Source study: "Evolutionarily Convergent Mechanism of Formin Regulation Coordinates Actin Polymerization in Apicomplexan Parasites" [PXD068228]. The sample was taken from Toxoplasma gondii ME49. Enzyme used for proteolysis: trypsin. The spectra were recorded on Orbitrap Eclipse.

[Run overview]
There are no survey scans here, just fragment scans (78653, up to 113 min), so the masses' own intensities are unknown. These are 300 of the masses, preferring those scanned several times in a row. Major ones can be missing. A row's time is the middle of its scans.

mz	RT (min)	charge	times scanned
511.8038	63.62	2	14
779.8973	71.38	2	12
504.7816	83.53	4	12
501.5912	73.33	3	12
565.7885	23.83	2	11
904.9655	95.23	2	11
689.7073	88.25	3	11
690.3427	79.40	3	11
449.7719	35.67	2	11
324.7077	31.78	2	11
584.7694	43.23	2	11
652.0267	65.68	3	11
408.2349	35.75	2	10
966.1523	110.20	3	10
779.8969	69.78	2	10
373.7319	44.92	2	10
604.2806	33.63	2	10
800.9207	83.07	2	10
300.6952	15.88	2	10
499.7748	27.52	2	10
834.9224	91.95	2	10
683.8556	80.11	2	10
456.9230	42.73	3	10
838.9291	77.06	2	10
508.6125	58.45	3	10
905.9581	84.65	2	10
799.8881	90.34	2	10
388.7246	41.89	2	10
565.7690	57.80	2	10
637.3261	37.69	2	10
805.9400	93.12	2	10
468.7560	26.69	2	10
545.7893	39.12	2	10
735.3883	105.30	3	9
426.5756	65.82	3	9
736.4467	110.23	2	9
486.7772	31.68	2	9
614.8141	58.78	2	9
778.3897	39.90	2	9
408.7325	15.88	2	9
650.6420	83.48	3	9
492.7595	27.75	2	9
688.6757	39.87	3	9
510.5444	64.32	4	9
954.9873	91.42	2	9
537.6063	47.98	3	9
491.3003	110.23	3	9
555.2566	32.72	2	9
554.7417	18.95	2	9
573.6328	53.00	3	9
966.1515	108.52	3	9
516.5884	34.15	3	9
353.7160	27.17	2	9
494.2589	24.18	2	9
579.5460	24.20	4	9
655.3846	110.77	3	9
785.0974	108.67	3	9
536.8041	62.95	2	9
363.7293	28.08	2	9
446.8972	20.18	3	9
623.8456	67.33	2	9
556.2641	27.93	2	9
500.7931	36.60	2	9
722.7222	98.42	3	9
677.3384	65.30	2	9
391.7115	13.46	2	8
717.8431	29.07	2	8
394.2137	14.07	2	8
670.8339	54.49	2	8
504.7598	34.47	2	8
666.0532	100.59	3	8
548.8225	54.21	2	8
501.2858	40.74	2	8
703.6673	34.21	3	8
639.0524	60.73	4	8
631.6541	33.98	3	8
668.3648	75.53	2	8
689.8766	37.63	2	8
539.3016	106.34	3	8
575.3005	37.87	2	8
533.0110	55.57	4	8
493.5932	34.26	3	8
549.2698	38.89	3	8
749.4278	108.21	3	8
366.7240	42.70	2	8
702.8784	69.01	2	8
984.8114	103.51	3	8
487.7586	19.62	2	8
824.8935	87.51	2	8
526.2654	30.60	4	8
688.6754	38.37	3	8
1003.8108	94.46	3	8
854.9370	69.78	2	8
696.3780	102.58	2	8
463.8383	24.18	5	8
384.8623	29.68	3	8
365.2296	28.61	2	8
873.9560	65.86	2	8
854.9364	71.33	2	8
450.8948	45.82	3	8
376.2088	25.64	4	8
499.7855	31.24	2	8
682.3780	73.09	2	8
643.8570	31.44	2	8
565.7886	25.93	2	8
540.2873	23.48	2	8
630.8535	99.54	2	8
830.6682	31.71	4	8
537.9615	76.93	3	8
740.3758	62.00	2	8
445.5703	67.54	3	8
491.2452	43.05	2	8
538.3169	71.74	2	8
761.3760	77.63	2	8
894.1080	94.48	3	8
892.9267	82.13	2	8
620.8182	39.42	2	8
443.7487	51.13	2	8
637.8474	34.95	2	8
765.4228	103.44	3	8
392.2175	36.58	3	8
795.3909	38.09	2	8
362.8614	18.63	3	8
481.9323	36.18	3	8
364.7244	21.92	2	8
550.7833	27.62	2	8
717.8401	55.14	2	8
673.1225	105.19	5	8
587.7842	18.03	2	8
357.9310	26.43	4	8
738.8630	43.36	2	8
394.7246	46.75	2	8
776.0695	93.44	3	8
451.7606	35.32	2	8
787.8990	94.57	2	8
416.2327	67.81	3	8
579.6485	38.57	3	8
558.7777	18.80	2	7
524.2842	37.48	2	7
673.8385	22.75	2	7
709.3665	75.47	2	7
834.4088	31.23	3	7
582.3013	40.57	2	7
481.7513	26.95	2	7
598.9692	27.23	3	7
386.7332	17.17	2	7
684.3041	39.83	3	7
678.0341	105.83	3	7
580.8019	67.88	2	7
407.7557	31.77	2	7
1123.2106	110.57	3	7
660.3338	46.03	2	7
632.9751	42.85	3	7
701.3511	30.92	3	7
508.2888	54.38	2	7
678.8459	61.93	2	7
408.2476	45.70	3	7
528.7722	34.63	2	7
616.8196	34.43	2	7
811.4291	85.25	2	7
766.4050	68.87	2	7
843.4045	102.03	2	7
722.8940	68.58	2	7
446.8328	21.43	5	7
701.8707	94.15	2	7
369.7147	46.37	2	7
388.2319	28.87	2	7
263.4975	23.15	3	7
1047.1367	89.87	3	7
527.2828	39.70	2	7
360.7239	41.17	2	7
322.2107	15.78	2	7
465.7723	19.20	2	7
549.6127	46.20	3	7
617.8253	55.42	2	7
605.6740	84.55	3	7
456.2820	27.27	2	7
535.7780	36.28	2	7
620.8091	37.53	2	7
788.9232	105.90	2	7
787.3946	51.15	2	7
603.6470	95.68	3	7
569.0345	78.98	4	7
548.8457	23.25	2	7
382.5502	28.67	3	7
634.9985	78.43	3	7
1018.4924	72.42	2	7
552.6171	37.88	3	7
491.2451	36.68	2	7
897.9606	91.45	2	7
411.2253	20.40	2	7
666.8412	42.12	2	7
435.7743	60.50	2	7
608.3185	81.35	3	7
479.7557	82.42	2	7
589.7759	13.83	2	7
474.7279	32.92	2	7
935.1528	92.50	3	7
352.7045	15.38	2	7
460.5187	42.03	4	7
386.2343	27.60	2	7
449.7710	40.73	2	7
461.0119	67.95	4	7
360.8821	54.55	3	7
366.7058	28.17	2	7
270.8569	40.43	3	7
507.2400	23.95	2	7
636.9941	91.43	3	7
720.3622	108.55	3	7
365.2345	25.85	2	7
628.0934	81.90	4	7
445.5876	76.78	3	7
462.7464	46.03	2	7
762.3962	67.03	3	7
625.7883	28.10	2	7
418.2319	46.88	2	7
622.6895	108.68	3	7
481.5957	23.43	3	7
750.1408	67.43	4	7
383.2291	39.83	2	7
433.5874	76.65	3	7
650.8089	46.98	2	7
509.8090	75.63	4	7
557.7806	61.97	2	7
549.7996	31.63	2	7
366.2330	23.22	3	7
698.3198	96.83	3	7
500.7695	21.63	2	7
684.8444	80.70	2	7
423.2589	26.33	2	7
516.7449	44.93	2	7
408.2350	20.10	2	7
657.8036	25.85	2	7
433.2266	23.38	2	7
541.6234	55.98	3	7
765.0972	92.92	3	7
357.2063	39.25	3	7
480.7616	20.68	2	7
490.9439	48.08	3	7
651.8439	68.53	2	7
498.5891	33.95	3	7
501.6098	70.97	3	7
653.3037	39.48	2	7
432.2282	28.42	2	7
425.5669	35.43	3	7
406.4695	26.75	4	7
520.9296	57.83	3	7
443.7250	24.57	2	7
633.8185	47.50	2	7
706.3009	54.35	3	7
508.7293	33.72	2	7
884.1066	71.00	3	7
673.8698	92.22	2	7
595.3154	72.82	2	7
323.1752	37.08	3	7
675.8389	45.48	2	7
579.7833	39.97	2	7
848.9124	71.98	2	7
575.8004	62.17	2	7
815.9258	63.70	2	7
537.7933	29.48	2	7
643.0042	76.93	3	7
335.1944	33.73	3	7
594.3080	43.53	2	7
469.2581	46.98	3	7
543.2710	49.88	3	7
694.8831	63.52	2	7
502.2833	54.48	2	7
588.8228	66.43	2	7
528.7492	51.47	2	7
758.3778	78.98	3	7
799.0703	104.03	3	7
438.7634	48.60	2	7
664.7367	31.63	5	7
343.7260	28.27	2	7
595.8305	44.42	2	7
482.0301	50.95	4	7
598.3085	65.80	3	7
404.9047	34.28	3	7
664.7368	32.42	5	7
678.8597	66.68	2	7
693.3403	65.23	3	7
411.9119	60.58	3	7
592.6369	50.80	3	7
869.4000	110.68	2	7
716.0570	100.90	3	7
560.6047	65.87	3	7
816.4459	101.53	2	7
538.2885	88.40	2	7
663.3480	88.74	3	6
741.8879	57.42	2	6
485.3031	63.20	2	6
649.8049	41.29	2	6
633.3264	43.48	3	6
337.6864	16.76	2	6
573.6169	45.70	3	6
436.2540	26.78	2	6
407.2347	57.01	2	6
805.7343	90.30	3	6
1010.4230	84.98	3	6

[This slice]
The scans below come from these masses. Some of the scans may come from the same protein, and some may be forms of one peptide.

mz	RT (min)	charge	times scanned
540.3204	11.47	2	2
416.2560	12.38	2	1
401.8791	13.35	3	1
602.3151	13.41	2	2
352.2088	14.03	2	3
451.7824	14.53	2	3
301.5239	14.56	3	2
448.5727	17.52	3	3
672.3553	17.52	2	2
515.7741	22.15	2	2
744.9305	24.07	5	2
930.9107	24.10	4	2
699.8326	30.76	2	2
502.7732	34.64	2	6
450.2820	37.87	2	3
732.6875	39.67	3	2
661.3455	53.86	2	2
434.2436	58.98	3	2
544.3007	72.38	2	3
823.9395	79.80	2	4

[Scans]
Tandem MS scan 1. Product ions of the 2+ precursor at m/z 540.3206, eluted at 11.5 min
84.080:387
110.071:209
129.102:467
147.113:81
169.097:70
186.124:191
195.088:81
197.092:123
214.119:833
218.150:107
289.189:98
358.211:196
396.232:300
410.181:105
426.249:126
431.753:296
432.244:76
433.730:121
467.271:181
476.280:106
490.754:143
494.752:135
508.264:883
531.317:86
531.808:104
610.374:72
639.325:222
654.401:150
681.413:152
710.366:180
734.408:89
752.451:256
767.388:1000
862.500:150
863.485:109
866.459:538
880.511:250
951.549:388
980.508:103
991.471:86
Candidate: KAQAALAHAAK [99%]
Source protein: Trichohyalin (TGME49_225200, S8EXC3)
Fragment annotation:
* 951.549 = y10
* 84.080 = Imm-K-NH3
* 396.232 = b8++
* 431.753 = b9++
* 752.451 = y8
* 880.511 = y9
* 110.071 = Imm-H
* 467.271 = b10++
* 681.413 = y7
* 654.401 = b7
* 862.500 = b9
* 426.249 = y4
* 863.485 = y9-NH3
* 218.150 = y2
* 476.280 = y10++
* 531.808 = parent-NH3++
* 289.189 = y3
* 531.317 = parent-H2O++
* 147.113 = y1
* 432.244 = y9-NH3++
* 610.374 = y6

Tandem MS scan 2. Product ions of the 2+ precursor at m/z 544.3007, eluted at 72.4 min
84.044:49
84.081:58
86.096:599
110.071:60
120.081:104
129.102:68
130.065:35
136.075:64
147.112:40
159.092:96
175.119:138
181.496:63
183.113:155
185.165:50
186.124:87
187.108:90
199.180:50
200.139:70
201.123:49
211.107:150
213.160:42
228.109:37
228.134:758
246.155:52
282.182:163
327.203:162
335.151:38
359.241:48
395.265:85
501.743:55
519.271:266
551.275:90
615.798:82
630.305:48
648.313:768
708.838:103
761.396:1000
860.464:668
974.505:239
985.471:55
Candidate: LNVLEC[+57.0215]LAR [99%]
Source protein: Trichohyalin (TGME49_225200, S8EXC3)
Fragment annotation:
* 761.396 = y6
* 648.313 = y5
* 228.134 = b2
* 860.464 = y7
* 86.096 = Imm-L/I
* 519.271 = y4
* 974.505 = y8
* 327.203 = b3
* 211.107 = b2-NH3
* 175.119 = y1
* 200.139 = a2
* 246.155 = y2
* 185.165 = int VL-CO
* 84.044 = Imm-E-H2O
* 630.305 = y5-H2O
* 359.241 = y3
* 213.160 = int VL

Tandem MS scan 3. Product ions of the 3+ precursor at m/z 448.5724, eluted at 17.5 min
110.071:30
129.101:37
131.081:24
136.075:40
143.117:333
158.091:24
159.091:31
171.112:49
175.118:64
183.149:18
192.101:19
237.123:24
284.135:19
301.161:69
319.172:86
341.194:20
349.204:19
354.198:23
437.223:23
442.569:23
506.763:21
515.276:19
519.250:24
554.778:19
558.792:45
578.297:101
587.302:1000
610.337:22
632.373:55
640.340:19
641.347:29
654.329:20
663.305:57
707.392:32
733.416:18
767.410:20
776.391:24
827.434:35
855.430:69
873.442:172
Candidate: GLGSRPLGSAEGSR [99%]
Source protein: Trichohyalin (TGME49_225200, S8EXC3)
Fragment annotation:
* 587.302 = y12++
* 143.117 = a2
* 873.442 = y9
* 578.297 = y12-H2O++
* 319.172 = y3
* 301.161 = y3-H2O
* 855.430 = y9-H2O
* 175.118 = y1
* 663.305 = y7
* 171.112 = b2
* 558.792 = y11++
* 158.091 = y1-NH3
* 519.250 = y5
* 776.391 = y8
* 442.569 = parent-H2O+++
* 437.223 = y9++
* 506.763 = y10-NH3++
* 341.194 = int SRP
* 515.276 = y10++

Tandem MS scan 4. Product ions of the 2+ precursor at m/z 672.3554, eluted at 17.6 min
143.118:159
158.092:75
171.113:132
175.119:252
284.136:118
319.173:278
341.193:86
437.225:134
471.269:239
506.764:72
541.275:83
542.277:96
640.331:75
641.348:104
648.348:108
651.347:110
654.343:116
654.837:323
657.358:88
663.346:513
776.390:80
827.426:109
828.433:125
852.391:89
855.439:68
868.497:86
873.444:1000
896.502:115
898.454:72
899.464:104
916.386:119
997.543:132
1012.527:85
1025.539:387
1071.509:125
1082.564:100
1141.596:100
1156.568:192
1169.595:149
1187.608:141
The same neutral mass as scan 3, at another charge and at about the same time. Recurring here: that scan's b2, y1, y3, y8, y9 and y9++.
Candidate: GLGSRPLGSAEGSR [99%]
Source protein: Trichohyalin (TGME49_225200, S8EXC3)
Fragment annotation:
* 873.444 = y9
* 663.346 = parent-H2O++
* 1025.539 = b11
* 319.173 = y3
* 175.119 = y1
* 471.269 = b5
* 1156.568 = y12-NH3
* 143.118 = a2
* 1169.595 = b13
* 437.225 = y9++
* 171.113 = b2
* 997.543 = a11
* 896.502 = b10
* 1141.596 = a13
* 1082.564 = b12
* 868.497 = a10
* 341.193 = int SRP
* 1012.527 = y10-NH3
* 776.390 = y8
* 158.092 = y1-NH3
* 506.764 = y10-NH3++
* 855.439 = y9-H2O

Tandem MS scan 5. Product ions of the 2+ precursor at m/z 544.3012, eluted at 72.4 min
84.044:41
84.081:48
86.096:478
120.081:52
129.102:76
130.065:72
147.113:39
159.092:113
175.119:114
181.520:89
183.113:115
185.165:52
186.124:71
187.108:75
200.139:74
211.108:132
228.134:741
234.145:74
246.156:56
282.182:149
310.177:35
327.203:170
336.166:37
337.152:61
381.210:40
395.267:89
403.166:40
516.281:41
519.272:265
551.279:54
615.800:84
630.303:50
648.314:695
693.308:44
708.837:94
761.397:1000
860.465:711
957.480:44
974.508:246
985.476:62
The same precursor as scan 2 and at about the same time. The peaks in common include scan 2's b3, y1, y2, y4, y5, y6, y7 and y8.
Candidate: LNVLEC[+57.0215]LAR [99%]
Source protein: Trichohyalin (TGME49_225200, S8EXC3)
Fragment annotation:
* 761.397 = y6
* 228.134 = b2
* 860.465 = y7
* 648.314 = y5
* 86.096 = Imm-L/I
* 519.272 = y4
* 974.508 = y8
* 327.203 = b3
* 211.108 = b2-NH3
* 175.119 = y1
* 200.139 = a2
* 246.156 = y2
* 630.303 = y5-H2O
* 957.480 = y8-NH3
* 84.044 = Imm-E-H2O
* 403.166 = int LEC[+57.0215]
* 310.177 = b3-NH3

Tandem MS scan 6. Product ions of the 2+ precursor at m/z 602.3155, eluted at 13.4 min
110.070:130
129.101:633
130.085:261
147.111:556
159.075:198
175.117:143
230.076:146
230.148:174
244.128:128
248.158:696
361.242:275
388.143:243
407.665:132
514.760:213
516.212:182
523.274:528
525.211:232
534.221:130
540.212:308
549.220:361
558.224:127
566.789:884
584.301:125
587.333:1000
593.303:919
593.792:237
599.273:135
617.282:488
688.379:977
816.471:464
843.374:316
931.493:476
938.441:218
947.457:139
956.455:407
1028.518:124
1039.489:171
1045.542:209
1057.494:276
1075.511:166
Candidate: ASNDKTPELTK [99%]
Source protein: Trichohyalin (TGME49_225200, S8EXC3)
Fragment annotation:
* 587.333 = y5
* 688.379 = y6
* 593.303 = parent-H2O++
* 566.789 = y10++
* 248.158 = y2
* 129.101 = y1-H2O
* 147.111 = y1
* 523.274 = y9++
* 617.282 = b6
* 931.493 = y8
* 816.471 = y7
* 956.455 = b9
* 843.374 = b8
* 1057.494 = b10
* 361.242 = y3
* 130.085 = y1-NH3
* 388.143 = b4
* 593.792 = parent-NH3++
* 938.441 = b9-H2O
* 514.760 = y9-NH3++
* 1045.542 = y9
* 159.075 = b2
* 230.148 = y2-H2O
* 1039.489 = b10-H2O
* 230.076 = int ND
* 599.273 = b6-H2O
* 244.128 = int DK
* 1028.518 = y9-NH3

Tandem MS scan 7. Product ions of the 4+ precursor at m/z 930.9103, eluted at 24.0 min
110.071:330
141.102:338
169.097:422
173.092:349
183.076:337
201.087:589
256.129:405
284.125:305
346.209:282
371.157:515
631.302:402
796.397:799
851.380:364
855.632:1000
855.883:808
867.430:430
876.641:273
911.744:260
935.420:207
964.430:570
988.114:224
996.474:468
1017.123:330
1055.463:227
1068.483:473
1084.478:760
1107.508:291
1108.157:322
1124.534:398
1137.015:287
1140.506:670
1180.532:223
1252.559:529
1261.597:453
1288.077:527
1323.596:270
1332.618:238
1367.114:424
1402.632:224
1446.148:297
Candidate: EATPASDSASASAAGSSHSESESAAAAAHQEAPSHEAQK [99%]
Source protein: Trichohyalin (TGME49_225200, S8EXC3)
Fragment annotation:
* 855.632 = y36++++
* 855.883 = y36++++ iso1
* 796.397 = y7
* 1084.478 = y34+++
* 1140.506 = y36+++
* 201.087 = b2
* 964.430 = y30+++
* 1252.559 = y25++
* 1288.077 = y26++
* 371.157 = int PASD
* 1068.483 = y21++
* 996.474 = y9
* 1261.597 = y11
* 867.430 = y8
* 1367.114 = y28++
* 169.097 = int PA
* 256.129 = int PAS
* 631.302 = y11++
* 1124.534 = y10
* 173.092 = a2
* 141.102 = int PA-CO
* 183.076 = b2-H2O
* 1017.123 = y32+++
* 110.071 = Imm-H
* 1108.157 = y35+++
* 284.125 = b3-H2O
* 1446.148 = y30++
* 1107.508 = y10-NH3
* 1137.015 = y22++
* 346.209 = y3
* 1323.596 = y27++
* 911.744 = y28+++
* 1055.463 = y33+++
* 1402.632 = y29++
* 988.114 = y31+++
* 1180.532 = y23++
* 935.420 = y29+++

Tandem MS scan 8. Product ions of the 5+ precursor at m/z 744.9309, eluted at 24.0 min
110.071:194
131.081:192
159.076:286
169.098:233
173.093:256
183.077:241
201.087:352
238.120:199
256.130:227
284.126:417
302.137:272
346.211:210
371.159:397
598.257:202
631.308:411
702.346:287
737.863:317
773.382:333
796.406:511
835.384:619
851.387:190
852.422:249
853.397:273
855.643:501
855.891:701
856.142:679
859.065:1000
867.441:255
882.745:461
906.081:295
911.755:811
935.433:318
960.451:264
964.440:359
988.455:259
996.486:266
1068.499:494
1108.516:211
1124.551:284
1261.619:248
Same neutral mass as scan 7, at another charge and at about the same time. Recurring here: scan 7's y9, y10, y11, y11++, y21++, y28+++, y29+++ and y30+++.
Candidate: EATPASDSASASAAGSSHSESESAAAAAHQEAPSHEAQK [99%]
Source protein: Trichohyalin (TGME49_225200, S8EXC3)
Fragment annotation:
* 859.065 = y26+++
* 911.755 = y28+++
* 835.384 = y25+++
* 796.406 = y7
* 1068.499 = y21++
* 882.745 = y27+++
* 284.126 = b3-H2O
* 631.308 = y11++
* 371.159 = int PASD
* 964.440 = y30+++
* 201.087 = b2
* 773.382 = y15++
* 935.433 = y29+++
* 737.863 = y14++
* 702.346 = y13++
* 1124.551 = y10
* 302.137 = b3
* 996.486 = y9
* 960.451 = y19++
* 173.093 = a2
* 867.441 = y8
* 852.422 = y17++
* 1261.619 = y11
* 183.077 = b2-H2O
* 169.098 = int PA
* 256.130 = int PAS
* 346.211 = y3
* 238.120 = int PAS-H2O
* 110.071 = Imm-H

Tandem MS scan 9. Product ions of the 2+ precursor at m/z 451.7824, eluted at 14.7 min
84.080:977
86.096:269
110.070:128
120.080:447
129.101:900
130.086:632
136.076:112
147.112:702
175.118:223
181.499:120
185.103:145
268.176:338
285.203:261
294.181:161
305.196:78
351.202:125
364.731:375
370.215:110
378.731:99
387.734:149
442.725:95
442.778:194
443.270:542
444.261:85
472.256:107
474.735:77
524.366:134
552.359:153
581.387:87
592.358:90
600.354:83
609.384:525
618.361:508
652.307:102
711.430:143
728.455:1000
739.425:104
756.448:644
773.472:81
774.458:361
Candidate: KRPGLGFK [99%]
Source protein: Trichohyalin (TGME49_225200, S8EXC3)
Fragment annotation:
* 728.455 = a7
* 84.080 = Imm-K-NH3
* 129.101 = y1-H2O
* 147.112 = y1
* 756.448 = b7
* 130.086 = y1-NH3
* 443.270 = parent-NH3++
* 609.384 = b6
* 618.361 = y6
* 120.080 = Imm-F
* 774.458 = y7
* 268.176 = b2-NH3
* 86.096 = Imm-L/I
* 285.203 = b2
* 442.778 = parent-H2O++
* 294.181 = y2
* 552.359 = b5
* 387.734 = y7++
* 524.366 = a5
* 351.202 = y3
* 370.215 = b7-NH3++
* 472.256 = int PGLGF
* 739.425 = b7-NH3
* 378.731 = b7++
* 592.358 = b6-NH3
* 581.387 = a6
* 305.196 = b6++

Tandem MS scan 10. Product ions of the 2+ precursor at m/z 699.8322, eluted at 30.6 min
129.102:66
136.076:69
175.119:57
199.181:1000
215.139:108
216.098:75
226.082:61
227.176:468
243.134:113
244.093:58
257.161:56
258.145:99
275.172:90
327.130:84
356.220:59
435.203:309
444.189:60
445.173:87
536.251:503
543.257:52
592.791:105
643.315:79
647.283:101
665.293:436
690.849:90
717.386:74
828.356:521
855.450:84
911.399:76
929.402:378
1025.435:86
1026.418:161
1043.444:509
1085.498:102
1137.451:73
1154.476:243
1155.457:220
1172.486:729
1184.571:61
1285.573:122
Candidate: LLENTYETC[+57.0215]QK [99%]
Source protein: Trichohyalin (TGME49_225200, S8EXC3)
Fragment annotation:
* 199.181 = a2
* 1172.486 = y9
* 828.356 = y6
* 1043.444 = y8
* 536.251 = y4
* 227.176 = b2
* 665.293 = y5
* 929.402 = y7
* 435.203 = y3
* 1154.476 = y9-H2O
* 1155.457 = y9-NH3
* 1026.418 = y8-NH3
* 1285.573 = y10
* 243.134 = int LE
* 215.139 = int LE-CO
* 647.283 = y5-H2O
* 258.145 = y2-NH3
* 275.172 = y2
* 1025.435 = y8-H2O
* 911.399 = y7-H2O
* 216.098 = int NT
* 136.076 = Imm-Y
* 129.102 = y1-H2O
* 226.082 = int EN-H2O
* 356.220 = b3
* 244.093 = int EN
* 257.161 = y2-H2O

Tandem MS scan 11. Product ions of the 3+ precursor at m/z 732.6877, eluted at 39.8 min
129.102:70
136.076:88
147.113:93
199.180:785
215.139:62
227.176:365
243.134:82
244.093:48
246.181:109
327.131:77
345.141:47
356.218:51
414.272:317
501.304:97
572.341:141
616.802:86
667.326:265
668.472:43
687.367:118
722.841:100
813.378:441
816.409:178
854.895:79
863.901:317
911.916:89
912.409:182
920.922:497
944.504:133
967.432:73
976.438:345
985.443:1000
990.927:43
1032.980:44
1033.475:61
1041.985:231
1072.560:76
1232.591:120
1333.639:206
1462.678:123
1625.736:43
Compared with scan 10, the neutral mass is about 797.39 Da heavier. Shared peaks include that scan's b2 and b3. Shifted by that mass: scan 10's y2 to 1072.560 (y10 here), y3 to 1232.591 (y11 here), y4 to 1333.639 (y12 here), y5 to 1462.678 (y13 here), y6 to 1625.736 (y14 here).
Candidate: LLENTYETC[+57.0215]QKEDASPAVK [99%]
Source protein: Trichohyalin (TGME49_225200, S8EXC3)
Fragment annotation:
* 985.443 = y17++
* 199.180 = a2
* 920.922 = y16++
* 813.378 = y14++
* 227.176 = b2
* 976.438 = y17-H2O++
* 863.901 = y15++
* 414.272 = y4
* 667.326 = y12++
* 1041.985 = y18++
* 1333.639 = y12
* 912.409 = y16-NH3++
* 816.409 = y8
* 572.341 = y6
* 944.504 = y9
* 1462.678 = y13
* 1232.591 = y11
* 687.367 = y7
* 246.181 = y2
* 722.841 = y13-H2O++
* 501.304 = y5
* 147.113 = y1
* 911.916 = y16-H2O++
* 136.076 = Imm-Y
* 616.802 = y11++
* 243.134 = int LE
* 854.895 = y15-H2O++
* 327.131 = int ENT-H2O
* 1072.560 = y10
* 967.432 = b17-NH3++
* 129.102 = y1-H2O
* 215.139 = int LE-CO
* 1033.475 = y18-NH3++
* 356.218 = b3
* 244.093 = int EN
* 345.141 = int ENT
* 1032.980 = y18-H2O++
* 1625.736 = y14

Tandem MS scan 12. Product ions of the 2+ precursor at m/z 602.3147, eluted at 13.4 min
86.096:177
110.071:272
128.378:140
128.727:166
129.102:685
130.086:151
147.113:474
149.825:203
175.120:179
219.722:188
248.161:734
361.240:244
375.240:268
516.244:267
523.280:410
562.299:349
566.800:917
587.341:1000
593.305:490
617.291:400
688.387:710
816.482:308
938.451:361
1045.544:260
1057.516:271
Same precursor as scan 6 and at about the same time. Shared peaks include that scan's y2, y3, y5, y6, y7, y9, y9++ and y10++.
Candidate: ASNDKTPELTK [99%]
Source protein: Trichohyalin (TGME49_225200, S8EXC3)
Fragment annotation:
* 587.341 = y5
* 566.800 = y10++
* 248.161 = y2
* 688.387 = y6
* 129.102 = y1-H2O
* 593.305 = parent-H2O++
* 147.113 = y1
* 523.280 = y9++
* 617.291 = b6
* 938.451 = b9-H2O
* 816.482 = y7
* 1057.516 = b10
* 516.244 = b5
* 1045.544 = y9
* 361.240 = y3
* 86.096 = Imm-L/I
* 130.086 = y1-NH3

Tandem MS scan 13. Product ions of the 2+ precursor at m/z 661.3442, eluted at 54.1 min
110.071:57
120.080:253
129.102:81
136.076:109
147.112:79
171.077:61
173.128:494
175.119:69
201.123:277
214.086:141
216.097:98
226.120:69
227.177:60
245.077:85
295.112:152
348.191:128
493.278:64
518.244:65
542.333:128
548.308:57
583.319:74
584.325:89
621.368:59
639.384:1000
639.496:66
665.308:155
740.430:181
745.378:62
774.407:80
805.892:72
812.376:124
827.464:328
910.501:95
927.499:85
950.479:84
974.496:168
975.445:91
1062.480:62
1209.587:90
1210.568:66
Candidate: SLFM[+15.9949]STPPGQIK [99%]
Source protein: Trichohyalin (TGME49_225200, S8EXC3)
Fragment annotation:
* 639.384 = y6
* 173.128 = a2
* 827.464 = y8
* 201.123 = b2
* 120.080 = Imm-F
* 740.430 = y7
* 974.496 = y9
* 665.308 = b6-H2O
* 295.112 = int FM[+15.9949]
* 348.191 = b3
* 542.333 = y5
* 910.501 = y9-CH4SO
* 129.102 = y1-H2O
* 147.112 = y1
* 493.278 = int PPGQI
* 1062.480 = b10

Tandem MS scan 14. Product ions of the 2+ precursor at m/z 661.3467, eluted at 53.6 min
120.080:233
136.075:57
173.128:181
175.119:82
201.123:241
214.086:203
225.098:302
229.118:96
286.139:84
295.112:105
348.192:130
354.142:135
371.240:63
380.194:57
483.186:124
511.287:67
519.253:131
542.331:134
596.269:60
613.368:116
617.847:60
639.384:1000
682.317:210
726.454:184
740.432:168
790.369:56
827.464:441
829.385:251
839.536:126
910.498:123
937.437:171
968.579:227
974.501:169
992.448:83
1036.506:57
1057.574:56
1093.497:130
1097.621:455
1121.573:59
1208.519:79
The same precursor as scan 13 and at about the same time. Shared peaks include that scan's b2, b3, y5, y6, y7, y8 and y9.
Candidate: SLFM[+15.9949]STPPGQIK [99%]
Source protein: Trichohyalin (TGME49_225200, S8EXC3)
Fragment annotation:
* 639.384 = y6
* 827.464 = y8
* 201.123 = b2
* 120.080 = Imm-F
* 173.128 = a2
* 974.501 = y9
* 740.432 = y7
* 542.331 = y5
* 348.192 = b3
* 910.498 = y9-CH4SO
* 295.112 = int FM[+15.9949]
* 286.139 = int STP
* 1121.573 = y10
* 380.194 = int PPGQ
* 1057.574 = y10-CH4SO
Apparently also in the isolation window: SHEEIIIEVPR, charge 2, m/z 661.36; its peaks: y1 175.119, b2 225.098, b3 354.142, y3 371.240, b4 483.186, b5 596.269, y5 613.368, y6 726.454, y7 839.536, y8 968.579, y9 1097.621

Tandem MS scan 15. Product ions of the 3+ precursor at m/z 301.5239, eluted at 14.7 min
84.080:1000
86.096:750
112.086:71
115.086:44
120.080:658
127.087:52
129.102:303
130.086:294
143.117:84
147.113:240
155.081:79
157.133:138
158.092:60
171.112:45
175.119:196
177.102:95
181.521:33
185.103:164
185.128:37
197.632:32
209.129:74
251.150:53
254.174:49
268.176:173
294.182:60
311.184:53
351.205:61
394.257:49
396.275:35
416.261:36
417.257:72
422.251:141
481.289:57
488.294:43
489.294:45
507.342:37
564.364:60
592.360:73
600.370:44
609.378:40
The same neutral mass as scan 9, in a different charge state and at about the same time. Shared peaks include scan 9's b6, y1, y2 and y3.
Candidate: KRPGLGFK [90%]
Source protein: Trichohyalin (TGME49_225200, S8EXC3)
Fragment annotation:
* 84.080 = Imm-K-NH3
* 86.096 = Imm-L/I
* 120.080 = Imm-F
* 129.102 = y1-H2O
* 130.086 = y1-NH3
* 147.113 = y1
* 268.176 = b2-NH3
* 422.251 = b4-NH3
* 143.117 = int GL-CO
* 155.081 = int PG
* 592.360 = b6-NH3
* 112.086 = Imm-R-NH3
* 351.205 = y3
* 294.182 = y2
* 311.184 = int RPG
* 127.087 = int PG-CO
* 171.112 = int GL
* 609.378 = b6

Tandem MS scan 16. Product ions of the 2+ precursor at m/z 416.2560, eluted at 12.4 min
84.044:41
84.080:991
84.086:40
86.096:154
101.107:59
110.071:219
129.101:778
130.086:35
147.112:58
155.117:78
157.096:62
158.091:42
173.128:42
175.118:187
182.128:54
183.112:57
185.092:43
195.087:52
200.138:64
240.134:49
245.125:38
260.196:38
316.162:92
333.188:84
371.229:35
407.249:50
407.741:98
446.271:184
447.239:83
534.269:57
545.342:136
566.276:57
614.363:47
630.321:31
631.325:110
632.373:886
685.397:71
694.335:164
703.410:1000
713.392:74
Candidate: KASVLASR [99%]
Source protein: Trichohyalin (TGME49_225200, S8EXC3)
Fragment annotation:
* 703.410 = y7
* 84.080 = Imm-K-NH3
* 632.373 = y6
* 175.118 = y1
* 446.271 = y4
* 86.096 = Imm-L/I
* 545.342 = y5
* 407.741 = parent-NH3++
* 316.162 = y3-NH3
* 333.188 = y3
* 685.397 = y7-H2O
* 200.138 = b2
* 101.107 = a1
* 183.112 = b2-NH3
* 182.128 = b2-H2O
* 407.249 = parent-H2O++
* 614.363 = y6-H2O
* 158.091 = y1-NH3
* 245.125 = y2-NH3
* 371.229 = int ASVL

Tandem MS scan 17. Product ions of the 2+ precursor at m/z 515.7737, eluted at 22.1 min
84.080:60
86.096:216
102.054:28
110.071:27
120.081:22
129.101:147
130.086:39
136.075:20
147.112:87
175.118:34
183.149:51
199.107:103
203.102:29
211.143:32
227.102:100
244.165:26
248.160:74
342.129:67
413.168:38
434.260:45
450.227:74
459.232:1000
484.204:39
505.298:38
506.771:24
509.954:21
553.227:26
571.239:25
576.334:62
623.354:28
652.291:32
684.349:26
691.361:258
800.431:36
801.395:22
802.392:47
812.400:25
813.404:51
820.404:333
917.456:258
Candidate: IPEDAASVTK [99%]
Source protein: Trichohyalin (TGME49_225200, S8EXC3)
Fragment annotation:
* 459.232 = y9++
* 820.404 = y8
* 691.361 = y7
* 917.456 = y9
* 86.096 = Imm-L/I
* 129.101 = y1-H2O
* 199.107 = int PE-CO
* 227.102 = int PE
* 147.112 = y1
* 248.160 = y2
* 450.227 = y9-H2O++
* 342.129 = int PED
* 576.334 = y6
* 84.080 = Imm-K-NH3
* 183.149 = a2
* 802.392 = y8-H2O
* 434.260 = y4
* 130.086 = y1-NH3
* 484.204 = int PEDAA
* 505.298 = y5
* 413.168 = int PEDA
* 211.143 = b2
* 102.054 = Imm-E
* 571.239 = int PEDAAS
* 506.771 = parent-H2O++

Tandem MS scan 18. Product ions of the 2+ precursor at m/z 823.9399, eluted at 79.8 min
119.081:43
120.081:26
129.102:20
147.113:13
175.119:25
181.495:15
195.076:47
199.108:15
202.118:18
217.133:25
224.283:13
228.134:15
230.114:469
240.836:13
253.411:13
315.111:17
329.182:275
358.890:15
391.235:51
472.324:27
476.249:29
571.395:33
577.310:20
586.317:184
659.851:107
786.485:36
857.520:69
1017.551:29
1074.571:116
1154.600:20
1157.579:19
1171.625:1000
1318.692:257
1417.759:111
Candidate: TQVFPGC[+57.0215]ANTVALLR [99%]
Source protein: Trichohyalin (TGME49_225200, S8EXC3)
Fragment annotation:
* 1171.625 = y11
* 230.114 = b2
* 329.182 = b3
* 1318.692 = y12
* 586.317 = y11++
* 1074.571 = y10
* 1417.759 = y13
* 659.851 = y12++
* 857.520 = y8
* 786.485 = y7
* 571.395 = y5
* 476.249 = b4
* 1017.551 = y9
* 472.324 = y4
* 120.081 = Imm-F
* 175.119 = y1
* 577.310 = y11-H2O++
* 1154.600 = y11-NH3
* 202.118 = a2
* 315.111 = int PGC[+57.0215]
* 228.134 = int QV

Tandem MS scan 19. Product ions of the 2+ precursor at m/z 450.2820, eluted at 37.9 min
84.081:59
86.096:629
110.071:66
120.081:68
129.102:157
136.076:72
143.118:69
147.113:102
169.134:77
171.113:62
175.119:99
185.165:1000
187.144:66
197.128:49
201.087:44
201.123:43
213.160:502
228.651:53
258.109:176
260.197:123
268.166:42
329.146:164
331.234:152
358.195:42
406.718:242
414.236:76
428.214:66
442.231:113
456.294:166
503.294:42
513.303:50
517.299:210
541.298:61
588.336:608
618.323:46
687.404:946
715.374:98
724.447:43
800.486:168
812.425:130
Candidate: VLVAGEALK [99%]
Source protein: Trichohyalin (TGME49_225200, S8EXC3)
Fragment annotation:
* 185.165 = a2
* 687.404 = y7
* 86.096 = Imm-L/I
* 588.336 = y6
* 213.160 = b2
* 517.299 = y5
* 258.109 = int AGE
* 800.486 = y8
* 329.146 = int AGEA
* 129.102 = y1-H2O
* 331.234 = y3
* 260.197 = y2
* 147.113 = y1
* 143.118 = int VA-CO
* 171.113 = int VA
* 84.081 = Imm-K-NH3
* 201.087 = int EA
Apparently also in the isolation window: VGPVALPPDAEKR, charge 3, m/z 450.26; its peaks: y1 175.119, y4 503.294, y5 618.323, y6 715.374, y7 812.425

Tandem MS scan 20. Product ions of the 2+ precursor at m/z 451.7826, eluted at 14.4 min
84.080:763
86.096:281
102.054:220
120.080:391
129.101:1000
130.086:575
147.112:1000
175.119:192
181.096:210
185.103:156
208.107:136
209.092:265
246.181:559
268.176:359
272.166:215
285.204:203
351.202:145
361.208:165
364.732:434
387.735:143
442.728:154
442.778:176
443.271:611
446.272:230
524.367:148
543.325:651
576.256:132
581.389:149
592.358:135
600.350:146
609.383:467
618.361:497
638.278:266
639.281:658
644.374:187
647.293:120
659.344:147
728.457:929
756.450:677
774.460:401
Same precursor as scan 9 and at about the same time. The peaks in common include scan 9's b2, b6, b7, y1, y3, y6, y7 and y7++.
Candidate: KRPGLGFK [99%]
Source protein: Trichohyalin (TGME49_225200, S8EXC3)
Fragment annotation:
* 147.112 = y1
* 129.101 = y1-H2O
* 728.457 = a7
* 84.080 = Imm-K-NH3
* 756.450 = b7
* 443.271 = parent-NH3++
* 130.086 = y1-NH3
* 618.361 = y6
* 609.383 = b6
* 774.460 = y7
* 120.080 = Imm-F
* 268.176 = b2-NH3
* 86.096 = Imm-L/I
* 446.272 = y4-H2O
* 285.204 = b2
* 442.778 = parent-H2O++
* 581.389 = a6
* 351.202 = y3
* 387.735 = y7++
* 592.358 = b6-NH3

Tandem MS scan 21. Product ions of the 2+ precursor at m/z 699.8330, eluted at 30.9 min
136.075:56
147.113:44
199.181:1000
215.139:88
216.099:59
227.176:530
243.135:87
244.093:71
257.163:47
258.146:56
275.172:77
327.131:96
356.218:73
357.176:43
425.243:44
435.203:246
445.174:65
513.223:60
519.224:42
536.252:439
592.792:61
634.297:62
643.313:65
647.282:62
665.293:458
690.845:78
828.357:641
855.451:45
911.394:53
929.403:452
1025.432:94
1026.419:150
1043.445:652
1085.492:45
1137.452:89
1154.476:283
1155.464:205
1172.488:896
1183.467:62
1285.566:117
Same precursor as scan 10 and at about the same time. Shared peaks include that scan's y3, y4, y5, y6, y7, y8, y9 and y10.
Candidate: LLENTYETC[+57.0215]QK [99%]
Source protein: Trichohyalin (TGME49_225200, S8EXC3)
Fragment annotation:
* 199.181 = a2
* 1172.488 = y9
* 1043.445 = y8
* 828.357 = y6
* 227.176 = b2
* 665.293 = y5
* 929.403 = y7
* 536.252 = y4
* 1154.476 = y9-H2O
* 435.203 = y3
* 1155.464 = y9-NH3
* 1026.419 = y8-NH3
* 1285.566 = y10
* 1025.432 = y8-H2O
* 215.139 = int LE-CO
* 243.135 = int LE
* 275.172 = y2
* 356.218 = b3
* 244.093 = int EN
* 647.282 = y5-H2O
* 513.223 = y8-H2O++
* 216.099 = int NT
* 136.075 = Imm-Y
* 258.146 = y2-NH3
* 911.394 = y7-H2O
* 257.163 = y2-H2O
* 147.113 = y1
* 357.176 = int LEN
* 519.224 = y4-NH3

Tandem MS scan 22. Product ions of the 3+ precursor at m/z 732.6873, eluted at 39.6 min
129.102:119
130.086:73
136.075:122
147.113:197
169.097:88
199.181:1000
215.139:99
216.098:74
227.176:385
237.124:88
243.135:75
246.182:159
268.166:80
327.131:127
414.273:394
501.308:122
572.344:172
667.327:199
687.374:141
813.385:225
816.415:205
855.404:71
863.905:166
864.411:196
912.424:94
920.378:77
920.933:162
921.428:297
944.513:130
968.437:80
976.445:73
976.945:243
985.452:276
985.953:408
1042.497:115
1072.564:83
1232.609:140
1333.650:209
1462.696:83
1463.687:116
The same precursor as scan 11 and at about the same time. The peaks in common include scan 11's y11, y12, y12++, y13, y14++, y15++, y16++ and y17++.
Candidate: LLENTYETC[+57.0215]QKEDASPAVK [99%]
Source protein: Trichohyalin (TGME49_225200, S8EXC3)
Fragment annotation:
* 199.181 = a2
* 985.953 = y17++ iso1
* 414.273 = y4
* 227.176 = b2
* 921.428 = y16++ iso1
* 985.452 = y17++
* 976.945 = y17-NH3++
* 813.385 = y14++
* 1333.650 = y12
* 816.415 = y8
* 667.327 = y12++
* 147.113 = y1
* 864.411 = y15++ iso1
* 572.344 = y6
* 863.905 = y15++
* 920.933 = y16++
* 246.182 = y2
* 687.374 = y7
* 1232.609 = y11
* 944.513 = y9
* 136.075 = Imm-Y
* 501.308 = y5
* 129.102 = y1-H2O
* 1463.687 = y13 iso1
* 215.139 = int LE-CO
* 912.424 = y16-NH3++
* 169.097 = int PA
* 1072.564 = y10
* 1462.696 = y13
* 268.166 = int PAV
* 243.135 = int LE
* 216.098 = int NT
* 130.086 = y1-NH3
* 976.445 = y17-H2O++
* 855.404 = y15-NH3++

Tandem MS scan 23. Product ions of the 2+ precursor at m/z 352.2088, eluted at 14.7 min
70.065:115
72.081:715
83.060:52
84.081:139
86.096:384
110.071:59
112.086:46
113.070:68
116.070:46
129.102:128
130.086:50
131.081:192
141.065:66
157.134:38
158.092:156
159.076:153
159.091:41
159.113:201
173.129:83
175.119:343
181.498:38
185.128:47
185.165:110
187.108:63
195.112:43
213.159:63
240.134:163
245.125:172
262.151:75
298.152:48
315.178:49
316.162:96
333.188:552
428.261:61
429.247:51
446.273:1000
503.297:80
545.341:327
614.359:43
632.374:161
Against scan 16, the neutral mass is about 128.09 Da lighter. The peaks in common include scan 16's y1, y3, y4, y5 and y6.
Candidate: ASVLASR [99%]
Source protein: Trichohyalin (TGME49_225200, S8EXC3)
Fragment annotation:
* 446.273 = y4
* 72.081 = Imm-V
* 333.188 = y3
* 86.096 = Imm-L/I
* 175.119 = y1
* 545.341 = y5
* 159.113 = int SV-CO
* 131.081 = a2
* 245.125 = y2-NH3
* 240.134 = b3-H2O
* 632.374 = y6
* 158.092 = y1-NH3
* 159.076 = b2
* 185.165 = int VL-CO
* 316.162 = y3-NH3
* 262.151 = y2
* 141.065 = b2-H2O
* 187.108 = int SV
* 213.159 = int VL
* 428.261 = y4-H2O
* 429.247 = y4-NH3
* 315.178 = y3-H2O
* 185.128 = int LA
* 112.086 = Imm-R-NH3
* 614.359 = y6-H2O
* 157.134 = int LA-CO

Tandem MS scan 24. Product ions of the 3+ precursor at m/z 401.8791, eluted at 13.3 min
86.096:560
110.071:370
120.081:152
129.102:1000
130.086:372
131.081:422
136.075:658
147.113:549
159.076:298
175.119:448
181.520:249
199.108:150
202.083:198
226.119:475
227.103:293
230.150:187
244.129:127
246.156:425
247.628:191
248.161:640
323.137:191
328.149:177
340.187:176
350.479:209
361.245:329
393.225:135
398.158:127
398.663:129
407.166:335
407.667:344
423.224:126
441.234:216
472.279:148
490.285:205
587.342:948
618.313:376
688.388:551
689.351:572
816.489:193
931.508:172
Same neutral mass as scan 12, at another charge and at about the same time. Shared peaks include scan 12's y1, y2, y3, y5, y6 and y7.
Candidate: ASNDKTPELTK [99%]
Source protein: Trichohyalin (TGME49_225200, S8EXC3)
Fragment annotation:
* 129.102 = y1-H2O
* 587.342 = y5
* 248.161 = y2
* 86.096 = Imm-L/I
* 688.388 = y6
* 147.113 = y1
* 131.081 = a2
* 130.086 = y1-NH3
* 361.245 = y3
* 159.076 = b2
* 227.103 = int PE
* 441.234 = int TPEL
* 490.285 = y4
* 202.083 = int SN
* 816.489 = y7
* 230.150 = y2-H2O
* 328.149 = int TPE
* 340.187 = int PEL
* 931.508 = y8
* 199.108 = int TP
* 472.279 = y4-H2O
* 244.129 = int DK

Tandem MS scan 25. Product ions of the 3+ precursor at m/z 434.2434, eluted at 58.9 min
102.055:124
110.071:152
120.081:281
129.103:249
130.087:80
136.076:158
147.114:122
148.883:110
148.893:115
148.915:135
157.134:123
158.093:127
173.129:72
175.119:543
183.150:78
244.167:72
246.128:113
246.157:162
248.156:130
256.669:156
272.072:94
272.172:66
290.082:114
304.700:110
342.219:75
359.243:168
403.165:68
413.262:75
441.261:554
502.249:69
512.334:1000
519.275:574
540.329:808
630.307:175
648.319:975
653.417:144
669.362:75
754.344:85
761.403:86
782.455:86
Compared with scan 5, the neutral mass is about 213.12 Da heavier. Shared peaks include that scan's y1, y2, y4, y5 and y6. Shifted by that mass: scan 5's b2 to 441.261 (b4 here), b3 to 540.329 (b5 here).
Candidate: GRLNVLEC[+57.0215]LAR [99%]
Source protein: Trichohyalin (TGME49_225200, S8EXC3)
Fragment annotation:
* 512.334 = a5
* 648.319 = y5
* 540.329 = b5
* 519.275 = y4
* 441.261 = b4
* 175.119 = y1
* 630.307 = y5-H2O
* 359.243 = y3
* 246.157 = y2
* 653.417 = b6
* 158.093 = y1-NH3
* 102.055 = Imm-E
* 290.082 = int EC[+57.0215]
* 272.072 = int EC[+57.0215]-H2O
* 761.403 = y6
* 782.455 = b7
* 413.262 = a4
* 342.219 = y3-NH3
* 502.249 = y4-NH3
* 403.165 = int LEC[+57.0215]

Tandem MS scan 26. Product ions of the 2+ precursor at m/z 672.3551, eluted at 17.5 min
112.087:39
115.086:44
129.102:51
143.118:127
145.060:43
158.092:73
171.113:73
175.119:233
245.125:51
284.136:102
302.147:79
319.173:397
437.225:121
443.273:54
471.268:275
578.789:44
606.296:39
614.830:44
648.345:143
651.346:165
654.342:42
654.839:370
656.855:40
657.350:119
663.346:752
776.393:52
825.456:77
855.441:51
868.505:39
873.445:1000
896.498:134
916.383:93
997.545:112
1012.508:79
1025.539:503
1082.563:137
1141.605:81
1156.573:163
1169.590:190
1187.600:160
Same neutral mass as scan 3, in a different charge state and at about the same time. The peaks in common include that scan's b2, y1, y3, y8, y9 and y9++.
Candidate: GLGSRPLGSAEGSR [99%]
Source protein: Trichohyalin (TGME49_225200, S8EXC3)
Fragment annotation:
* 873.445 = y9
* 663.346 = parent-H2O++
* 1025.539 = b11
* 319.173 = y3
* 471.268 = b5
* 175.119 = y1
* 1169.590 = b13
* 1156.573 = y12-NH3
* 1082.563 = b12
* 896.498 = b10
* 143.118 = a2
* 437.225 = y9++
* 997.545 = a11
* 1141.605 = a13
* 302.147 = y3-NH3
* 1012.508 = y10-NH3
* 825.456 = b9
* 171.113 = b2
* 158.092 = y1-NH3
* 443.273 = a5
* 776.393 = y8
* 855.441 = y9-H2O
* 245.125 = y2-NH3
* 578.789 = y12-NH3++
* 145.060 = int GS
* 868.505 = a10
* 112.087 = Imm-R-NH3

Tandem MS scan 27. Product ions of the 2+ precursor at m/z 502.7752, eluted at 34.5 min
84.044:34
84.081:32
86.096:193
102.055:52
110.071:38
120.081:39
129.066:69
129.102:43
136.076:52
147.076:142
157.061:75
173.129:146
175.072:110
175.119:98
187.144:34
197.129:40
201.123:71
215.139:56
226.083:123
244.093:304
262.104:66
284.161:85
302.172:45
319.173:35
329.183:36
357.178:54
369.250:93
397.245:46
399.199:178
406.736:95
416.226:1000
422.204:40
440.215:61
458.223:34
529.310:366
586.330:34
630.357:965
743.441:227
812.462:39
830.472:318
Candidate: SSSLTLPGSR [90%]
Source protein: Trichohyalin (TGME49_225200, S8EXC3)
Fragment annotation:
* 416.226 = y4
* 630.357 = y6
* 529.310 = y5
* 830.472 = y8
* 244.093 = b3-H2O
* 743.441 = y7
* 86.096 = Imm-L/I
* 399.199 = y4-NH3
* 173.129 = int SL-CO
* 147.076 = a2
* 175.072 = b2
* 175.119 = y1
* 406.736 = y8-H2O++
* 284.161 = int SLT-H2O
* 157.061 = b2-H2O
* 201.123 = int SL
* 262.104 = b3
* 215.139 = int LT
* 357.178 = b4-H2O
* 302.172 = int SLT
* 197.129 = int LT-H2O
* 812.462 = y8-H2O
* 319.173 = y3
* 458.223 = b5-H2O
* 187.144 = int LT-CO

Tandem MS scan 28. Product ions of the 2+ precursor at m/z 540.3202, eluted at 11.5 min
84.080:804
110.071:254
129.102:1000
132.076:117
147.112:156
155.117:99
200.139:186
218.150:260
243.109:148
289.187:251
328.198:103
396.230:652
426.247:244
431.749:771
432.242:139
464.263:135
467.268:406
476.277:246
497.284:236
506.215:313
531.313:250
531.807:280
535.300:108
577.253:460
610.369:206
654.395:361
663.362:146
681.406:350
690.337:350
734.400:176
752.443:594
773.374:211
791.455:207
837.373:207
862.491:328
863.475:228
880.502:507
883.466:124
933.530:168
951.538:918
Same precursor as scan 1 and at about the same time. Shared peaks include scan 1's y3, y4, y6, y7, y8, y9, y10 and y10++.
Candidate: KAQAALAHAAK [99%]
Source protein: Trichohyalin (TGME49_225200, S8EXC3)
Fragment annotation:
* 129.102 = y1-H2O
* 951.538 = y10
* 84.080 = Imm-K-NH3
* 431.749 = b9++
* 396.230 = b8++
* 752.443 = y8
* 880.502 = y9
* 467.268 = b10++
* 654.395 = b7
* 681.406 = y7
* 862.491 = b9
* 531.807 = parent-NH3++
* 218.150 = y2
* 110.071 = Imm-H
* 289.187 = y3
* 531.313 = parent-H2O++
* 476.277 = y10++
* 426.247 = y4
* 497.284 = y5
* 863.475 = y9-NH3
* 791.455 = b8
* 610.369 = y6
* 200.139 = b2
* 933.530 = b10
* 147.112 = y1
* 432.242 = y9-NH3++
* 328.198 = b3
Apparently also in the isolation window: NQM[+15.9949]LAGC[+57.0215]NR, charge 2, m/z 540.24; its peaks: b2 243.109, y4 506.215, y5 577.253, y6 690.337, y7 837.373

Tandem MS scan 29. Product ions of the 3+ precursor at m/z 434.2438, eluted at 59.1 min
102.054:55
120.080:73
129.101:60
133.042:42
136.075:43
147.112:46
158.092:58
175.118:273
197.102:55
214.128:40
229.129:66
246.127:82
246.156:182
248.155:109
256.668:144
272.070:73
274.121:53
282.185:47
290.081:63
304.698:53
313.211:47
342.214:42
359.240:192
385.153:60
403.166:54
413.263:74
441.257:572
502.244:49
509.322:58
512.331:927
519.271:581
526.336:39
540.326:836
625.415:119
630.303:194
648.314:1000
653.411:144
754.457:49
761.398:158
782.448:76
The same precursor as scan 25 and at about the same time. The peaks in common include that scan's b6, b7, y1, y2, y3, y4, y5 and y6.
Candidate: GRLNVLEC[+57.0215]LAR [99%]
Source protein: Trichohyalin (TGME49_225200, S8EXC3)
Fragment annotation:
* 648.314 = y5
* 512.331 = a5
* 540.326 = b5
* 519.271 = y4
* 441.257 = b4
* 175.118 = y1
* 630.303 = y5-H2O
* 359.240 = y3
* 246.156 = y2
* 761.398 = y6
* 653.411 = b6
* 625.415 = a6
* 246.127 = int C[+57.0215]L-CO
* 782.448 = b7
* 413.263 = a4
* 272.070 = int EC[+57.0215]-H2O
* 229.129 = y2-NH3
* 290.081 = int EC[+57.0215]
* 385.153 = int LEC[+57.0215]-H2O
* 158.092 = y1-NH3
* 197.102 = b2-NH3
* 102.054 = Imm-E
* 403.166 = int LEC[+57.0215]
* 274.121 = int C[+57.0215]L
* 502.244 = y4-NH3
* 754.457 = a7
* 342.214 = y3-NH3
* 133.042 = Imm-C(cam)
* 214.128 = b2

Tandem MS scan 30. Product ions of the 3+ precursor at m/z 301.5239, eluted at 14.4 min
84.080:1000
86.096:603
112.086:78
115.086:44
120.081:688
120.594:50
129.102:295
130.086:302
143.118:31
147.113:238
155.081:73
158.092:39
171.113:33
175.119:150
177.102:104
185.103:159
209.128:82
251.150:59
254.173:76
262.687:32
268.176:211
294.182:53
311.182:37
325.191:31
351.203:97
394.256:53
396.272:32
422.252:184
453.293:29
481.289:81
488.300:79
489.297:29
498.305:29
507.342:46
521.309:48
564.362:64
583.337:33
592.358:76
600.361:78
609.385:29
Same precursor as scan 15 and at about the same time. The peaks in common include scan 15's b6, y1, y2 and y3.
Candidate: KRPGLGFK [99%]
Source protein: Trichohyalin (TGME49_225200, S8EXC3)
Fragment annotation:
* 84.080 = Imm-K-NH3
* 120.081 = Imm-F
* 86.096 = Imm-L/I
* 130.086 = y1-NH3
* 129.102 = y1-H2O
* 147.113 = y1
* 268.176 = b2-NH3
* 422.252 = b4-NH3
* 351.203 = y3
* 112.086 = Imm-R-NH3
* 592.358 = b6-NH3
* 155.081 = int PG
* 294.182 = y2
* 521.309 = y5
* 311.182 = int RPG
* 171.113 = int GL
* 143.118 = int GL-CO
* 609.385 = b6

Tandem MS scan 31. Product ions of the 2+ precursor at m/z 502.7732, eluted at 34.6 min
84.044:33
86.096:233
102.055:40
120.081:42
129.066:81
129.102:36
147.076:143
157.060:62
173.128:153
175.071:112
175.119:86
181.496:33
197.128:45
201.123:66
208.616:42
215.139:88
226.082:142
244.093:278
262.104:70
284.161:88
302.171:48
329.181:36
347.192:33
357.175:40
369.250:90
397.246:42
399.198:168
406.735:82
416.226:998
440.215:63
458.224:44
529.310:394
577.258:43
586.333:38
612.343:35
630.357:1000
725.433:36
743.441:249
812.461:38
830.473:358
The same precursor as scan 27 and at about the same time. Recurring here: that scan's b2, b3, y1, y4, y5, y6, y7 and y8.
Candidate: SSSLTLPGSR [99%]
Source protein: Trichohyalin (TGME49_225200, S8EXC3)
Fragment annotation:
* 630.357 = y6
* 416.226 = y4
* 529.310 = y5
* 830.473 = y8
* 244.093 = b3-H2O
* 743.441 = y7
* 86.096 = Imm-L/I
* 399.198 = y4-NH3
* 173.128 = int SL-CO
* 147.076 = a2
* 175.071 = b2
* 215.139 = int LT
* 284.161 = int SLT-H2O
* 175.119 = y1
* 406.735 = y8-H2O++
* 262.104 = b3
* 201.123 = int SL
* 157.060 = b2-H2O
* 302.171 = int SLT
* 197.128 = int LT-H2O
* 458.224 = b5-H2O
* 357.175 = b4-H2O
* 812.461 = y8-H2O
* 725.433 = y7-H2O
* 612.343 = y6-H2O

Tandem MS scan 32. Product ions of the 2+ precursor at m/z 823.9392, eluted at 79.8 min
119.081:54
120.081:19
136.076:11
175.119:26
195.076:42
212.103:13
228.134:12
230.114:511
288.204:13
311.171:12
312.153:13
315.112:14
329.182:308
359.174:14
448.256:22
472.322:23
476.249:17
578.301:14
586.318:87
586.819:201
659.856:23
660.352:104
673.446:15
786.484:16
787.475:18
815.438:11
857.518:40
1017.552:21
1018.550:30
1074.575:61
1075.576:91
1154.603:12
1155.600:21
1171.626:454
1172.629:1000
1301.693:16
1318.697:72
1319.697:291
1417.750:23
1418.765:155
Same precursor as scan 18 and at about the same time. Shared peaks include scan 18's y8, y9, y10, y11, y11++, y12, y12++ and y13.
Candidate: TQVFPGC[+57.0215]ANTVALLR [99%]
Source protein: Trichohyalin (TGME49_225200, S8EXC3)
Fragment annotation:
* 230.114 = b2
* 1171.626 = y11
* 329.182 = b3
* 586.318 = y11++
* 1318.697 = y12
* 1074.575 = y10
* 857.518 = y8
* 175.119 = y1
* 472.322 = y4
* 659.856 = y12++
* 1417.750 = y13
* 448.256 = a4
* 1017.552 = y9
* 120.081 = Imm-F
* 476.249 = b4
* 786.484 = y7
* 315.112 = int PGC[+57.0215]
* 288.204 = y2
* 212.103 = b2-H2O
* 312.153 = b3-NH3
* 1154.603 = y11-NH3
* 311.171 = b3-H2O
* 228.134 = int QV

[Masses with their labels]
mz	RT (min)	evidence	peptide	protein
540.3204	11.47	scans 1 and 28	KAQAALAHAAK	Trichohyalin (S8EXC3)
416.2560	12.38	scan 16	KASVLASR	Trichohyalin (S8EXC3)
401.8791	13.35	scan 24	ASNDKTPELTK	Trichohyalin (S8EXC3)
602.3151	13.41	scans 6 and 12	ASNDKTPELTK	Trichohyalin (S8EXC3)
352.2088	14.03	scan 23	ASVLASR	Trichohyalin (S8EXC3)
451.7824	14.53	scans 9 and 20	KRPGLGFK	Trichohyalin (S8EXC3)
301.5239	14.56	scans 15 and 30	KRPGLGFK	Trichohyalin (S8EXC3)
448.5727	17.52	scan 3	GLGSRPLGSAEGSR	Trichohyalin (S8EXC3)
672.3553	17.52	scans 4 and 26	GLGSRPLGSAEGSR	Trichohyalin (S8EXC3)
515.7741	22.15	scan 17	IPEDAASVTK	Trichohyalin (S8EXC3)
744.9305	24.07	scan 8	EATPASDSASASAAGSSHSESESAAAAAHQEAPSHEAQK	Trichohyalin (S8EXC3)
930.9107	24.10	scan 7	EATPASDSASASAAGSSHSESESAAAAAHQEAPSHEAQK	Trichohyalin (S8EXC3)
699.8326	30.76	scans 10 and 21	LLENTYETC[+57.0215]QK	Trichohyalin (S8EXC3)
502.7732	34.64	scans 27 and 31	SSSLTLPGSR	Trichohyalin (S8EXC3)
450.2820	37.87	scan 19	VLVAGEALK	Trichohyalin (S8EXC3)
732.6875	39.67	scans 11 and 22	LLENTYETC[+57.0215]QKEDASPAVK	Trichohyalin (S8EXC3)
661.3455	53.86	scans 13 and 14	SLFM[+15.9949]STPPGQIK	Trichohyalin (S8EXC3)
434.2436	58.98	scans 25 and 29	GRLNVLEC[+57.0215]LAR	Trichohyalin (S8EXC3)
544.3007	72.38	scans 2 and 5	LNVLEC[+57.0215]LAR	Trichohyalin (S8EXC3)
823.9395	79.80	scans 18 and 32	TQVFPGC[+57.0215]ANTVALLR	Trichohyalin (S8EXC3)

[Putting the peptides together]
- Scans 1, 2, 3, 4, 5, 6, 7, 8, 9, 10, 11, 12, 13, 14, 15, 16, 17, 18, 19, 20, 21, 22, 23, 24, 25, 26, 27, 28, 29, 30, 31 and 32: 16 peptides of Trichohyalin (TGME49_225200, S8EXC3). These scans cover residues 1020-1029, 1061-1080, 1099-1110, 1141-1148, 1154-1164, 1183-1197, 1201-1219, 1222-1229, 1233-1285, 1294-1303 and 1348-1358 of its 1641 residues.